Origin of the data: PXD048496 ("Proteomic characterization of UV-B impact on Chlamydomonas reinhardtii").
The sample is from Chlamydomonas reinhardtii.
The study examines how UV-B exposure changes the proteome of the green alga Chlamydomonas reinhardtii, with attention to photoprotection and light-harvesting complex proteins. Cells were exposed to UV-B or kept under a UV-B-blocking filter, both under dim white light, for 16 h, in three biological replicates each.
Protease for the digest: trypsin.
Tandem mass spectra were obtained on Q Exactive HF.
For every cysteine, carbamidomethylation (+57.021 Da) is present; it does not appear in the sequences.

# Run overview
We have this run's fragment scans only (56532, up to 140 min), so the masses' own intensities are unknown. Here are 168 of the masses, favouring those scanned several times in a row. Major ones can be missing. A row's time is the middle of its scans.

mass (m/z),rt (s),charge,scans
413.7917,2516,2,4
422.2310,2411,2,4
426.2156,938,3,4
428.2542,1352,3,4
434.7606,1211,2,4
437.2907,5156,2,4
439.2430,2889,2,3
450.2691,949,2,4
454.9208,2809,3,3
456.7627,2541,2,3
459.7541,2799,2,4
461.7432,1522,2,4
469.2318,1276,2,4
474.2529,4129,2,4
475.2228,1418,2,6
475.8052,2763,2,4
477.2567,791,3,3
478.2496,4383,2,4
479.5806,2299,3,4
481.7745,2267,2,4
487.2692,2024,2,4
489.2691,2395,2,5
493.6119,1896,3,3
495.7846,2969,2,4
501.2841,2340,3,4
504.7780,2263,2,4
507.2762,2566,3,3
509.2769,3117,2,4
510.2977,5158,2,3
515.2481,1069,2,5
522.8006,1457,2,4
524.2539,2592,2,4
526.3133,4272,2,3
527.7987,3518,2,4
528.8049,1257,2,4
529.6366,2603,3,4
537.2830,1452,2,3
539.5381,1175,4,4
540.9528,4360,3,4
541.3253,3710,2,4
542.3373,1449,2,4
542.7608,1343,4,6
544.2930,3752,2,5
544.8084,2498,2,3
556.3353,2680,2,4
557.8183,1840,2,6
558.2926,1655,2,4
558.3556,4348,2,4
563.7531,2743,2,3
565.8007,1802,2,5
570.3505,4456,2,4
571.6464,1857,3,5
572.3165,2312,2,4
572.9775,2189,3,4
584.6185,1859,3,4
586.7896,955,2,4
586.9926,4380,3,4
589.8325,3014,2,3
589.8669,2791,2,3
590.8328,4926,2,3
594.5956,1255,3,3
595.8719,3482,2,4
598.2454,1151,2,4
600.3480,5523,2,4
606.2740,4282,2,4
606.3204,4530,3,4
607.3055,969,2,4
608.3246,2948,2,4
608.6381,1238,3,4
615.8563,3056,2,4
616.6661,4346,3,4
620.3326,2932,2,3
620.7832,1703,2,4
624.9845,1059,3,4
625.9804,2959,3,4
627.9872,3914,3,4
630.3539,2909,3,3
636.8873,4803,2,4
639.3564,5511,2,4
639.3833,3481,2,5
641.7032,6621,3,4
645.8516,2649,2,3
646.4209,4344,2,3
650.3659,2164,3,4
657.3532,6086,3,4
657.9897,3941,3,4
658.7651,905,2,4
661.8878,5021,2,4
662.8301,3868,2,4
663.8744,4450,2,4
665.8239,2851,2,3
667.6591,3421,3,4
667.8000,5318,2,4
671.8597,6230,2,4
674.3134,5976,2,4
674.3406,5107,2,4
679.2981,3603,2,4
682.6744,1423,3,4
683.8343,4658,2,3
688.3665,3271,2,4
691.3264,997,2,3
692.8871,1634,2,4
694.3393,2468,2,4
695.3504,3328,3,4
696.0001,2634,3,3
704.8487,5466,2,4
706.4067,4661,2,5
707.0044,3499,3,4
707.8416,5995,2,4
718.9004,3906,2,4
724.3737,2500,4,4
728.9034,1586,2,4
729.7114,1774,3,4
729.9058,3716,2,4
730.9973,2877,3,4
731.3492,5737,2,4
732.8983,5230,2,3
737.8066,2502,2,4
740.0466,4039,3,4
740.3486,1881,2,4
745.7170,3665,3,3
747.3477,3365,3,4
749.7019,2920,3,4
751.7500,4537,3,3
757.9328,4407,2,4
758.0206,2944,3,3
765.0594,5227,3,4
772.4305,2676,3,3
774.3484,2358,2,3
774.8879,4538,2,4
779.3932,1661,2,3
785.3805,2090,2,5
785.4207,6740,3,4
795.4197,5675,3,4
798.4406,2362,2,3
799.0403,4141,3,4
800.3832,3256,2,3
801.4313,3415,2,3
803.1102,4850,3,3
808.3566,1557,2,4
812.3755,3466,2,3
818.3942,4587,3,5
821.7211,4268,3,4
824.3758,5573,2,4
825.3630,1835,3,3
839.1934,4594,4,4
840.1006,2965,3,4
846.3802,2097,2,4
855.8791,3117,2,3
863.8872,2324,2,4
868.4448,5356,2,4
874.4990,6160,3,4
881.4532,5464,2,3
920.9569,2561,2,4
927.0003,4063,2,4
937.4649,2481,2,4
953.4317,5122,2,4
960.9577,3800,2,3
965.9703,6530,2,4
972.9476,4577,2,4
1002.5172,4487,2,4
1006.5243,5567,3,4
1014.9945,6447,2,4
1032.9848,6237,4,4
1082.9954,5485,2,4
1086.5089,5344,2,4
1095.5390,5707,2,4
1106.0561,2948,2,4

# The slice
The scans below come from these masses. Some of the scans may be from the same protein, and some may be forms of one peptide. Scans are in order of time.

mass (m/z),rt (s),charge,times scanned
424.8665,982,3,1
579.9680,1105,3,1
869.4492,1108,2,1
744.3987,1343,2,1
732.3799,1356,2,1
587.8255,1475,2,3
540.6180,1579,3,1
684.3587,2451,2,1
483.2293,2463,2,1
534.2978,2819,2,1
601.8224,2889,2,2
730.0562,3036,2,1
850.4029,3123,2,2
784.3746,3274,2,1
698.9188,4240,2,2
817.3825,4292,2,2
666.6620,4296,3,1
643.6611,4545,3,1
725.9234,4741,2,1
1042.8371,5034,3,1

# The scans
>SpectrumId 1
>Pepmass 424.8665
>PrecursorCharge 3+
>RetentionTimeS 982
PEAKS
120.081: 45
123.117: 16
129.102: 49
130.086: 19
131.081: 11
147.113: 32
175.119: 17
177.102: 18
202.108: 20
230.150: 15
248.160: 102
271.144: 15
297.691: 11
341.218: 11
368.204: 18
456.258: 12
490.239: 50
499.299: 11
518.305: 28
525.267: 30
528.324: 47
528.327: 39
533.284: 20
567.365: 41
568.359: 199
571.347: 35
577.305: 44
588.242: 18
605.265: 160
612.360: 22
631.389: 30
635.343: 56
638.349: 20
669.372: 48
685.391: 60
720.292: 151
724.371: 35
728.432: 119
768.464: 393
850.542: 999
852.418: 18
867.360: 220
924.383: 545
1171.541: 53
Top hit: TGFDDRAFDTK
Confidence in the match: very likely, 90%
Fragment assignments: y1 +K = 147.113; y2 +T = 248.160; y7 = 852.418; y10 +GFD = 1171.541; y1-18 = 129.102; y1-17 = 130.086; y2-18 = 230.150; a2 = 131.081; immonium F = 120.081

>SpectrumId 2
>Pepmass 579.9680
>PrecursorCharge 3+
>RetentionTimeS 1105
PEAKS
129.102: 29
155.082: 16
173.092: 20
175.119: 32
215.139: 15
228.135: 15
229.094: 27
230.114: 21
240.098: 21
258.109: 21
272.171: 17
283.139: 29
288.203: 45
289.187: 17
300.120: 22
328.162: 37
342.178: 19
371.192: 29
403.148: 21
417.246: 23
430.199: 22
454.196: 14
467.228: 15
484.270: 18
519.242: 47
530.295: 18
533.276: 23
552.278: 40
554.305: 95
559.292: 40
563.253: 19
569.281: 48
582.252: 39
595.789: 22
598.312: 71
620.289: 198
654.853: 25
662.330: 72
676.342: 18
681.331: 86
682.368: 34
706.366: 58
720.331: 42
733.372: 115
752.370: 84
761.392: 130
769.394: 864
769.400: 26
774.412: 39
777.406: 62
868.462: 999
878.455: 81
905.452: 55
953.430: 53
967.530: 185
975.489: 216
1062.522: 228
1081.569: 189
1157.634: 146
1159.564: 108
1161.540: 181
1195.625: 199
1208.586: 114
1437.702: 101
Top hit: ATQEINNVVSQHELR
Confidence in the match: near certain, 99%
Fragment assignments: y1 +R = 175.119; y2 +L = 288.203; y3 +E = 417.246; y4 +H = 554.305; y5 +Q = 682.368; y6 +S = 769.394; y7 +V = 868.462; y8 +V = 967.530; y8^2 = 484.270; y9 +N = 1081.569; y10 +N = 1195.625; y10^2 = 598.312; y11^2 +I = 654.853; b2 +AT = 173.092; b4 +QE = 430.199; y6-17 = 752.370; b2-18 = 155.082; b3-18 = 283.139; int. IN = 228.135; int. NN = 229.094; int. TQ = 230.114; int. QE-18 = 240.098; int. QE = 258.109; int. NNV = 328.162; int. INN = 342.178; int. QEI = 371.192
Another precursor seems to contribute: DKGGLSEEHLAAM(+15.99)TEITGDEAK, 4+, precursor 580.27. Ions: y5 = 519.242; y6 = 620.289; y7 = 733.372; b9 = 953.430; b12 = 1208.586

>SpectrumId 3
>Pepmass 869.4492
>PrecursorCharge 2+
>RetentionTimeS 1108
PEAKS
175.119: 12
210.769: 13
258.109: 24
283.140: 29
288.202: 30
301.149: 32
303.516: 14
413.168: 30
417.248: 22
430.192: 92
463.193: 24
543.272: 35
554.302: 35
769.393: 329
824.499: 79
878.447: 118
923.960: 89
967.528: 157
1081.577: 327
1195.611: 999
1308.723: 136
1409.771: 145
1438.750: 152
The same neutral mass as scan 2, at another charge and at about the same time. Recurring here: that scan's y1, y2, y3, y4, y6, y8, y9 and y10.
Top hit: ATQEINNVVSQHELR
Confidence in the match: near certain, 99%
Fragment assignments: y1 +R = 175.119; y2 +L = 288.202; y3 +E = 417.248; y4 +H = 554.302; y6 +SQ = 769.393; y8 +VV = 967.528; y9 +N = 1081.577; y10 +N = 1195.611; y11 +I = 1308.723; b3 +ATQ = 301.149; b4 +E = 430.192; b5 +I = 543.272; b3-18 = 283.140; b4-17 = 413.168; int. QE = 258.109

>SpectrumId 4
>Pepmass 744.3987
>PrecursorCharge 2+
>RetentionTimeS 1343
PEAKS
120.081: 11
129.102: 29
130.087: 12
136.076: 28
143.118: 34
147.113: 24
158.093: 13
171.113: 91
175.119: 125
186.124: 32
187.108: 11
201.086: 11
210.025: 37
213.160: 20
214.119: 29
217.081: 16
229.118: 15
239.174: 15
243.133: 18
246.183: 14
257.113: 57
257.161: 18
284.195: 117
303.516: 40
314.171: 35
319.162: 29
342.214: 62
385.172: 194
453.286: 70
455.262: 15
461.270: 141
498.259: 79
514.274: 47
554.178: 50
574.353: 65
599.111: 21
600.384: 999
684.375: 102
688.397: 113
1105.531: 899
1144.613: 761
Top hit: AVLVCEQNISQVK
Confidence in the match: near certain, 99%
Fragment assignments: y1 +K = 147.113; y2 +V = 246.183; y4 +SQ = 461.270; y5 +I = 574.353; y6 +N = 688.397; y9 +CEQ = 1105.531; b2 +AV = 171.113; b3 +L = 284.195; y1-18 = 129.102; y1-17 = 130.087; a2 = 143.118

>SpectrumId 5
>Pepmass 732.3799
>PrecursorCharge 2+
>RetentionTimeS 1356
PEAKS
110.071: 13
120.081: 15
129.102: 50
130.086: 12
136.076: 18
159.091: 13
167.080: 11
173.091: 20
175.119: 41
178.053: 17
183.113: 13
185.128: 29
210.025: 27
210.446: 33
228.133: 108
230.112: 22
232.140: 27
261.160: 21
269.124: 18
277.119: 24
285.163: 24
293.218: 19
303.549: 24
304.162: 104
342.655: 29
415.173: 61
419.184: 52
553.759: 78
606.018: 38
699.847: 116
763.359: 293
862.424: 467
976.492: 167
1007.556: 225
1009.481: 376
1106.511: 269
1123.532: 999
Top hit: GVAINFVTKDDER
Confidence in the match: near certain, 99%
Fragment assignments: y1 +R = 175.119; y2 +E = 304.162; y3 +D = 419.184; y6 +TKD = 763.359; y7 +V = 862.424; y8 +F = 1009.481; y9 +N = 1123.532; b3 +GVA = 228.133; y9-17 = 1106.511; y9-17^2 = 553.759; a2 = 129.102; int. AI = 185.128; immonium F = 120.081

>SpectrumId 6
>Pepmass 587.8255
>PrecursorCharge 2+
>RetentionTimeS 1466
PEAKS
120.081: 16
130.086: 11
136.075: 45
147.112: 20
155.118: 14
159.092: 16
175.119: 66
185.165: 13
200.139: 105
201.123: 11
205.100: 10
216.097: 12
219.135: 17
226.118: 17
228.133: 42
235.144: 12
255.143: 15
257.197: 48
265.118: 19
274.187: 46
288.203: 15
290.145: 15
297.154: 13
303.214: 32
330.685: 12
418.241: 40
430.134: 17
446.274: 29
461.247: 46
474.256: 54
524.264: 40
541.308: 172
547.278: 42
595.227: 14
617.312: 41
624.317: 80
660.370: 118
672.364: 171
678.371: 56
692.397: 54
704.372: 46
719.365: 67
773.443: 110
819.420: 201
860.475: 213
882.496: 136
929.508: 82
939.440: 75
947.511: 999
Top hit: NLSSLLEDRK
Confidence in the match: near certain, 99%
Fragment assignments: y1 +K = 147.112; y2 +R = 303.214; y3 +D = 418.241; y4 +E = 547.278; y5 +L = 660.370; y5^2 = 330.685; y6 +L = 773.443; y7 +S = 860.475; y8 +S = 947.511; y8^2 = 474.256; b2 +NL = 228.133; y1-17 = 130.086; y8-18 = 929.508; b3-18 = 297.154; a2 = 200.139; int. LS = 201.123

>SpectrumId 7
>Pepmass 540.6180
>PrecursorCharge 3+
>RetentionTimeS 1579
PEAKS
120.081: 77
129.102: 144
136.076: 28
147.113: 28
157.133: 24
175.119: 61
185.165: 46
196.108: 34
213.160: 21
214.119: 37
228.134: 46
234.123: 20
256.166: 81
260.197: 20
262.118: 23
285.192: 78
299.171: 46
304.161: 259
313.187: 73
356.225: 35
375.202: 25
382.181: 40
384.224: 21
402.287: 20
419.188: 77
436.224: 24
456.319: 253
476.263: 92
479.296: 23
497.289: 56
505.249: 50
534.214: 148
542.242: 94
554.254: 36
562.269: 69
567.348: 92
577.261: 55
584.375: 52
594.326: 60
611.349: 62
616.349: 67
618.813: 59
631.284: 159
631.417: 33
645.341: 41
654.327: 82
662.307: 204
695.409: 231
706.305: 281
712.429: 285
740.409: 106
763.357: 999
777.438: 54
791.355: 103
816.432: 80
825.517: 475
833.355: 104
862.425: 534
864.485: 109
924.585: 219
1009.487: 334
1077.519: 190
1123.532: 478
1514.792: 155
Against scan 5, this peptide measures about 156.09 Da heavier. Shared peaks include scan 5's y1, y2, y3, y6, y7, y8 and y9. Moved by the same mass: that scan's b3 to 384.224 (b4 here).
Top hit: (+27.99)-KGVAINFVTKDDER
Confidence in the match: likely, 70%
Fragment assignments: y1 +R = 175.119; y2 +E = 304.161; y3 +D = 419.188; y4 +D = 534.214; y5 +K = 662.307; y6 +T = 763.357; y6^2 = 382.181; y7 +V = 862.425; y8 +F = 1009.487; y8^2 = 505.249; y9 +N = 1123.532; y9^2 = 562.269; y10^2 +I = 618.813; y11^2 +A = 654.327; b2 +(+27.99)-KG = 214.119; b3 +V = 313.187; b4 +A = 384.224; b6 +IN = 611.349; b2-18 = 196.108; b5-18 = 479.296; b6-17 = 594.326; b7-18 = 740.409; a1 = 129.102; a3 = 285.192; a4 = 356.225; int. IN = 228.134; int. NF-28 = 234.123; int. NF = 262.118; int. AIN = 299.171; int. INF = 375.202; immonium F = 120.081

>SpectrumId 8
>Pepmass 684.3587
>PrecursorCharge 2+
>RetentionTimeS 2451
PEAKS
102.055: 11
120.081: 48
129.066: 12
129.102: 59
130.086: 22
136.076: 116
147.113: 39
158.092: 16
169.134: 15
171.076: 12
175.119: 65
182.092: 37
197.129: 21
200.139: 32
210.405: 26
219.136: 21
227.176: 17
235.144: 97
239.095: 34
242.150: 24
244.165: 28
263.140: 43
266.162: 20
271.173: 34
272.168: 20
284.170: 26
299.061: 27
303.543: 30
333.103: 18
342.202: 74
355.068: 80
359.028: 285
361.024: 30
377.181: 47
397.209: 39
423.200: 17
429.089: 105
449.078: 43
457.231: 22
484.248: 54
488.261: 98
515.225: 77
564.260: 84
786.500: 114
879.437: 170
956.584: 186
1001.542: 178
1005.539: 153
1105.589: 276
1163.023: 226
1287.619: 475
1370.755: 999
Top hit: YVNINYLGFHK
Confidence in the match: near certain, 99%
Fragment assignments: y1 +K = 147.113; y2 +H = 284.170; y4 +GF = 488.261; y9 = 1105.589; b2 +YV = 263.140; b3 +N = 377.181; y1-18 = 129.102; y1-17 = 130.086; y2-18 = 266.162; a2 = 235.144; immonium F = 120.081; immonium Y = 136.076

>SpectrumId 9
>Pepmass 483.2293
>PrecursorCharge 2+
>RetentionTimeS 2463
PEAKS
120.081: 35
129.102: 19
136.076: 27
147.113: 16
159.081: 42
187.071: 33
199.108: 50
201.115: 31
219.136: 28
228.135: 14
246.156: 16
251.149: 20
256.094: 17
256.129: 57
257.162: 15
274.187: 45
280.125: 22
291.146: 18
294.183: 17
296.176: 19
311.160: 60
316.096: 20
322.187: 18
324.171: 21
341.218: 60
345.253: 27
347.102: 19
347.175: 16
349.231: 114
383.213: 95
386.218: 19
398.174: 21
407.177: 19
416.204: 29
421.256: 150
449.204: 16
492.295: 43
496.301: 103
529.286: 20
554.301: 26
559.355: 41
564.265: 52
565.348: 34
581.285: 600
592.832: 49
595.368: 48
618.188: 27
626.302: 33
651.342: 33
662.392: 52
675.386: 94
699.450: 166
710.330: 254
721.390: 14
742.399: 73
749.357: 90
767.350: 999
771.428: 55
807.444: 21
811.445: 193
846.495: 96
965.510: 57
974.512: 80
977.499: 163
Top hit: TPSPM(+15.99)GGFR
Confidence in the match: likely, 70%
Fragment assignments: y2 +FR = 322.187; y7 = 767.350; b2 +TP = 199.108; immonium F = 120.081

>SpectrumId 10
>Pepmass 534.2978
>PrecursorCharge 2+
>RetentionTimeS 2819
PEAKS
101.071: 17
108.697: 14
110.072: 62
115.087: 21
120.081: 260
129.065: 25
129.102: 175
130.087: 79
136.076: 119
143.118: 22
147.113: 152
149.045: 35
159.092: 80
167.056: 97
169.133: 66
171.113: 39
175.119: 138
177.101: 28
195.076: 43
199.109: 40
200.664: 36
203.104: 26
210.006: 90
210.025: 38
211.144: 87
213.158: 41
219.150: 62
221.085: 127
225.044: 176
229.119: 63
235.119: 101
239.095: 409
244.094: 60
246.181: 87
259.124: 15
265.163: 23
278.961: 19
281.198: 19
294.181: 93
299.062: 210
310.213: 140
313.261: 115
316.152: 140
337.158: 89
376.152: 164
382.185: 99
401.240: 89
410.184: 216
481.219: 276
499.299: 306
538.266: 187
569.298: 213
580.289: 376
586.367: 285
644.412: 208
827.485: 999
Top hit: (+27.99)-FPHAVLEVK
Confidence in the match: very likely, 85%
Fragment assignments: y1 +K = 147.113; y2 +V = 246.181; b3 +(+27.99)-FPH = 410.184; b4 +A = 481.219; b5 +V = 580.289; y1-18 = 129.102; y1-17 = 130.087; a3 = 382.185; immonium H = 110.072; immonium F = 120.081

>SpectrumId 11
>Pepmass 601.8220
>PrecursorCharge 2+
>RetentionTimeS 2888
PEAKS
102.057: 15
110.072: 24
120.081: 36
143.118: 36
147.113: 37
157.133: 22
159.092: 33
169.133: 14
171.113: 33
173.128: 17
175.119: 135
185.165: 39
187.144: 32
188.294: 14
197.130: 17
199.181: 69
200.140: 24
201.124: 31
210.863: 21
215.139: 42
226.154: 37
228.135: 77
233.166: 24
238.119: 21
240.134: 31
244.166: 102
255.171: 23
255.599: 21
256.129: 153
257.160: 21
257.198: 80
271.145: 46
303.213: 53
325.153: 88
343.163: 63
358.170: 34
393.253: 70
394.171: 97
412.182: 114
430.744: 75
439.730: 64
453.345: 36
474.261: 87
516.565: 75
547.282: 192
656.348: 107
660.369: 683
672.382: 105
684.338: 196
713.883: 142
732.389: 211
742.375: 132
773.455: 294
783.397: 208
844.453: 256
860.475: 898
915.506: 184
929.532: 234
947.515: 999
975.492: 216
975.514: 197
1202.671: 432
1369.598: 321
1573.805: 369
Compared with scan 6, the neutral mass is about 27.99 Da heavier. Shared peaks include scan 6's y1, y2, y4, y5, y6, y7, y8 and y8^2. Shifted by that mass: that scan's b2 to 256.129.
Top hit: (+27.99)-NLSSLLEDRK
Confidence in the match: likely, 80%
Fragment assignments: y1 +K = 147.113; y2 +R = 303.213; y4 +ED = 547.282; y5 +L = 660.369; y6 +L = 773.455; y7 +S = 860.475; y7^2 = 430.744; y8 +S = 947.515; y8^2 = 474.261; b2 +(+27.99)-NL = 256.129; b3 +S = 343.163; b2-18 = 238.119; b3-18 = 325.153; b4-18 = 412.182; a2 = 228.135; int. LS-28 = 173.128; int. LS = 201.124

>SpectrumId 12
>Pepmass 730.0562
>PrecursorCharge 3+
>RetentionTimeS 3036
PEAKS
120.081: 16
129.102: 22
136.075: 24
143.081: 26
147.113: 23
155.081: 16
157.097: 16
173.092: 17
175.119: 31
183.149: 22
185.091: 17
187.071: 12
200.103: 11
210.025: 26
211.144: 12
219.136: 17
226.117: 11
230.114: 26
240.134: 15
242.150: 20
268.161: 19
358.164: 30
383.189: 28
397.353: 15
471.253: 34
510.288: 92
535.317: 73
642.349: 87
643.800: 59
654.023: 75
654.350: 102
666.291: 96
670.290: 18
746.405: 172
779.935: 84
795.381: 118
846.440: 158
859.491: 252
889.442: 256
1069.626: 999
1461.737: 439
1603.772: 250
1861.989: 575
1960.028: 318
Top hit: AASPGLDELQHPLLGEQATLK
Confidence in the match: very likely, 90%
Fragment assignments: y1 +K = 147.113; y7 = 746.405; y8 +L = 859.491; y10 +PL = 1069.626; y10^2 = 535.317; y17 = 1861.989; b2 +AA = 143.081; b3 +S = 230.114; y1-18 = 129.102; y14-18^2 = 779.935; int. PG = 155.081; int. SP-28 = 157.097; int. AT = 173.092; int. PL-28 = 183.149; int. SP = 185.091; int. GE = 187.071; int. QA = 200.103; int. PL = 211.144; int. LQ = 242.150

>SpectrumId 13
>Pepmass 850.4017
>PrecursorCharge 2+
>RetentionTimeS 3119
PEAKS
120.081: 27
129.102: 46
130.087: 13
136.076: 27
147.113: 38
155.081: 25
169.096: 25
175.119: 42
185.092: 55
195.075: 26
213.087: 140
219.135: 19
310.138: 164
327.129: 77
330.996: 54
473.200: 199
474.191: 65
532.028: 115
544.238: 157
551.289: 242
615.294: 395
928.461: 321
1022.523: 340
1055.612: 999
Top hit: (+27.99)-SPPYALDALEPHM(+15.99)SK
Confidence in the match: very likely, 90%
Fragment assignments: y1 +K = 147.113; y5 = 615.294; y8 +ALE = 928.461; b2 +(+27.99)-SP = 213.087; b3 +P = 310.138; b4 +Y = 473.200; b5 +A = 544.238; y1-18 = 129.102; y1-17 = 130.087; y5-64 = 551.289; b2-18 = 195.075; a2 = 185.092; immonium Y = 136.076

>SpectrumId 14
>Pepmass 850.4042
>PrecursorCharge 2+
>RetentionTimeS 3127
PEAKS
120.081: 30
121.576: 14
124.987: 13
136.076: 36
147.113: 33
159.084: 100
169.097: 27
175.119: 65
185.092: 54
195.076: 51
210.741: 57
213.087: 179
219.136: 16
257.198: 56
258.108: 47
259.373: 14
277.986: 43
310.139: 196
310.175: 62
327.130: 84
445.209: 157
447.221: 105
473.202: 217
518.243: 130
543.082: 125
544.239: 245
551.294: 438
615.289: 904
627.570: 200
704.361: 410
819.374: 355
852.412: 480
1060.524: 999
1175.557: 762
Same precursor as scan 13 and at about the same time. The peaks in common include that scan's b2, b3, b4, b5, y1 and y5.
Top hit: (+27.99)-SPPYALDALEPHM(+15.99)SK
Confidence in the match: very likely, 90%
Fragment assignments: y1 +K = 147.113; y4 +HM(+15.99)S = 518.243; y5 +P = 615.289; b2 +(+27.99)-SP = 213.087; b3 +P = 310.139; b4 +Y = 473.202; b5 +A = 544.239; y5-64 = 551.294; b2-18 = 195.076; a2 = 185.092; a4 = 445.209; immonium Y = 136.076

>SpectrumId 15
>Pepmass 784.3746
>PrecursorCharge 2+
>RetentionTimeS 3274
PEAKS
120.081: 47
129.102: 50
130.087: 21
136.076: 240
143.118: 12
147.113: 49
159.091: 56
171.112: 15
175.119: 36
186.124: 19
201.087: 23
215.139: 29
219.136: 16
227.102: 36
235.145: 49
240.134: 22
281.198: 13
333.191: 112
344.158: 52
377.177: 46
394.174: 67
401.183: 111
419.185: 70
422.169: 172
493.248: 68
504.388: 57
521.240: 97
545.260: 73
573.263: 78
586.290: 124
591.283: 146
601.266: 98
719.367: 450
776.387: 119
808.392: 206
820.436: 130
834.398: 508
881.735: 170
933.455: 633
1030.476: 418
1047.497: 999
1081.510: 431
Top hit: (-17.03)-QFYVNVDKEEWK
Confidence in the match: near certain, 99%
Fragment assignments: y1 +K = 147.113; y2 +W = 333.191; y4 +EE = 591.283; y5 +K = 719.367; y6 +D = 834.398; y7 +V = 933.455; y8 +N = 1047.497; b3 +(-17.03)-QFY = 422.169; b4 +V = 521.240; y1-18 = 129.102; y1-17 = 130.087; y4-18 = 573.263; y8-17 = 1030.476; a3 = 394.174; immonium F = 120.081; immonium Y = 136.076; immonium W = 159.091

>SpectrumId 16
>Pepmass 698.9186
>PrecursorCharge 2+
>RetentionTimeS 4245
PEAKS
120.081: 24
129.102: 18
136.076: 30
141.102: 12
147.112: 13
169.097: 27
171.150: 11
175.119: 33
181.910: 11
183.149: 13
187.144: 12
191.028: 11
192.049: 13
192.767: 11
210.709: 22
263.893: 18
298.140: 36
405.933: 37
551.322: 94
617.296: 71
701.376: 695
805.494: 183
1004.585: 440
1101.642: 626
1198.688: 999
Top hit: VVPPAQLLVFSAR
Confidence in the match: very likely, 90%
Fragment assignments: y1 +R = 175.119; y7 = 805.494; y9 +AQ = 1004.585; y10 +P = 1101.642; y10^2 = 551.322; y11 +P = 1198.688; a2 = 171.150; int. PA-28 = 141.102; int. PA = 169.097; immonium F = 120.081

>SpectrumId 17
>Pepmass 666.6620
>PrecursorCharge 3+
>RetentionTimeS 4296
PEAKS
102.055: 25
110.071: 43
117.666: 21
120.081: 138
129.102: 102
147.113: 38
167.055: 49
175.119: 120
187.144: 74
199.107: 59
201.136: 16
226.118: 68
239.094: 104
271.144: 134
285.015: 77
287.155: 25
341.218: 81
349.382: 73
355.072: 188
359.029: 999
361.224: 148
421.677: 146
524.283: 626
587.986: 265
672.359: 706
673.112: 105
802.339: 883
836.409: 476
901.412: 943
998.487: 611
Top hit: (+27.99)-GLDSTYHVVVNNFYVSR
Confidence in the match: toss-up, 40%
Fragment assignments: y1 +R = 175.119; y3 +VS = 361.224; y4 +Y = 524.283; b2 +(+27.99)-GL = 199.107; b7 = 802.339; b8 +V = 901.412; immonium H = 110.071; immonium F = 120.081

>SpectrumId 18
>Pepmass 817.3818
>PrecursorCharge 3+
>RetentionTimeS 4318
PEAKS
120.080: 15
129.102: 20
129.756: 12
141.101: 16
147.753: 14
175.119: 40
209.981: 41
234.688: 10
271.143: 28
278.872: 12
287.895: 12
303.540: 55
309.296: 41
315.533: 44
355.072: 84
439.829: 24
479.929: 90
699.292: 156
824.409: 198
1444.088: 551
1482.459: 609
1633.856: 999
Top hit: no peptide assigned

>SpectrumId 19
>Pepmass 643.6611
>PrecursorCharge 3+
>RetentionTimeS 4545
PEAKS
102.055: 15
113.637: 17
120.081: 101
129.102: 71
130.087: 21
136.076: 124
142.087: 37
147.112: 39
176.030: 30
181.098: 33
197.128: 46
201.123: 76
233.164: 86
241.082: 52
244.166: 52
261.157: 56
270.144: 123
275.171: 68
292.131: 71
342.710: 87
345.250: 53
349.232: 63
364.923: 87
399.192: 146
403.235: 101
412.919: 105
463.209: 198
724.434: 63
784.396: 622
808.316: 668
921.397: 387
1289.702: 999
Top hit: (+27.99)-LQEFKQETLAFYQQK
Confidence in the match: very likely, 90%
Fragment assignments: y1 +K = 147.112; y2 +Q = 275.171; y3 +Q = 403.235; y6 +AFY = 784.396; b1 +(+27.99)-L = 142.087; b2 +Q = 270.144; b3 +E = 399.192; y1-18 = 129.102; y1-17 = 130.087; immonium E = 102.055; immonium F = 120.081; immonium Y = 136.076

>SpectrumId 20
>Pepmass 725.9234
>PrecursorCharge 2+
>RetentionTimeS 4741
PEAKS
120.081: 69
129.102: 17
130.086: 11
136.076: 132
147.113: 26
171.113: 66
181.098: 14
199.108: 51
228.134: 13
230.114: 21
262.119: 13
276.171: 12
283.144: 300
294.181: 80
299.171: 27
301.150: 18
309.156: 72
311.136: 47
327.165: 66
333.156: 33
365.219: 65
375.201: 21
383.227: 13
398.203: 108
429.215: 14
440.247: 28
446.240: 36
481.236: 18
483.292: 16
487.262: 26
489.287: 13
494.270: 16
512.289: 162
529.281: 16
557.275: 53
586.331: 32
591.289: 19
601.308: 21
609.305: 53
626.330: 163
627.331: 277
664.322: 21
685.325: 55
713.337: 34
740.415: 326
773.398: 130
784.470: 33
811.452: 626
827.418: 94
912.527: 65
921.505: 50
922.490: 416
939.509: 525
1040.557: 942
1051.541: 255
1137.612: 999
Top hit: (+27.99)-ILGAGVQVVVGTPGR
Confidence in the match: long shot, 35%
Fragment assignments: y5 = 487.262; y6 +V = 586.331; y8 +VV = 784.470; y9 +Q = 912.527; b4 = 383.227; b5 +G = 440.247; b3-18 = 294.181; b4-18 = 365.219

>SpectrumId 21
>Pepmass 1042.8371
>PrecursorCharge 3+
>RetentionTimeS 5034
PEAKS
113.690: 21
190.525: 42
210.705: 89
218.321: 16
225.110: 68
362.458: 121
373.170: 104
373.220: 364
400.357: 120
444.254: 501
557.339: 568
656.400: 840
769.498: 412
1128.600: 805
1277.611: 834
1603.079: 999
Top hit: TATFCAGILNNIDYNSNECQALVLAPTR
Confidence in the match: toss-up, 60%
Fragment assignments: y3 +PTR = 373.220; y4 +A = 444.254; y5 +L = 557.339; y6 +V = 656.400; y7 +L = 769.498; y10 +CQA = 1128.600

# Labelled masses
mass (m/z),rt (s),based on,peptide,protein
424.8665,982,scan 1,TGFDDRAFDTK,RNA helicase (A0A2K3DQS2)
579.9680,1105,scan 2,ATQEINNVVSQHELR,atpF
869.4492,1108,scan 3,ATQEINNVVSQHELR,atpF
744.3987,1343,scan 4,AVLVCEQNISQVK,Phosphodiesterase (A0A2K3DKM3)
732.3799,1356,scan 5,GVAINFVTKDDER,RNA helicase (A0A2K3DQS2)
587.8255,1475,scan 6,NLSSLLEDRK,atpF
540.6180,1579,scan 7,(+27.99)-KGVAINFVTKDDER (uncertain),"RNA helicase (A0A2K3DQS2), if the peptide is right"
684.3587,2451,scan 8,YVNINYLGFHK,SPX domain-containing protein (A0A2K3DF66)
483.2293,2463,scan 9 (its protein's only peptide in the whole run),TPSPM(+15.99)GGFR (uncertain),"Uncharacterized protein (A0A2K3E0F0), if the peptide is right (rests on one peptide)"
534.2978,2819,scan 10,(+27.99)-FPHAVLEVK,SPX domain-containing protein (A0A2K3DF66)
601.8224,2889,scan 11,(+27.99)-NLSSLLEDRK (uncertain),"atpF, if the peptide is right"
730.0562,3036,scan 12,AASPGLDELQHPLLGEQATLK,SPX domain-containing protein (A0A2K3DF66)
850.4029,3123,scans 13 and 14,(+27.99)-SPPYALDALEPHM(+15.99)SK,Superoxide dismutase (Q42683)
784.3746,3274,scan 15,(-17.03)-QFYVNVDKEEWK,RNA helicase (A0A2K3DQS2)
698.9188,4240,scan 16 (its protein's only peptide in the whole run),VVPPAQLLVFSAR,Sulfotransferase (A0A2K3E6J6) (rests on one peptide)
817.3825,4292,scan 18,unassigned,-
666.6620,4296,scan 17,(+27.99)-GLDSTYHVVVNNFYVSR (only a guess),"atpF, if the peptide is right"
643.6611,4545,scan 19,(+27.99)-LQEFKQETLAFYQQK,atpF
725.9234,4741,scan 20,(+27.99)-ILGAGVQVVVGTPGR (only a guess),"RNA helicase (A0A2K3DQS2), if the peptide is right"
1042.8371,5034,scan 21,TATFCAGILNNIDYNSNECQALVLAPTR (uncertain),"RNA helicase (A0A2K3DQS2), if the peptide is right"

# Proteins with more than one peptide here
- Scans 1, 5 and 15: 3 peptides of RNA helicase (CHLRE_06g298650v5, A0A2K3DQS2). These scans cover residues 60-70, 306-317 and 428-440 of its 464 residues. Scans 7, 20 and 21 may belong here too.
- Scans 2, 3, 6 and 19: 3 peptides of ATP synthase subunit b, chloroplastic (atpF, Q8HTL5). These scans cover residues 44-53, 99-113 and 117-131 of its 175 residues. Scans 11 and 17 may belong here too.
- Scans 8, 10 and 12: 3 peptides of SPX domain-containing protein (CHLRE_09g402775v5, A0A2K3DF66). These scans cover residues 128-138, 425-433 and 549-569 of its 778 residues.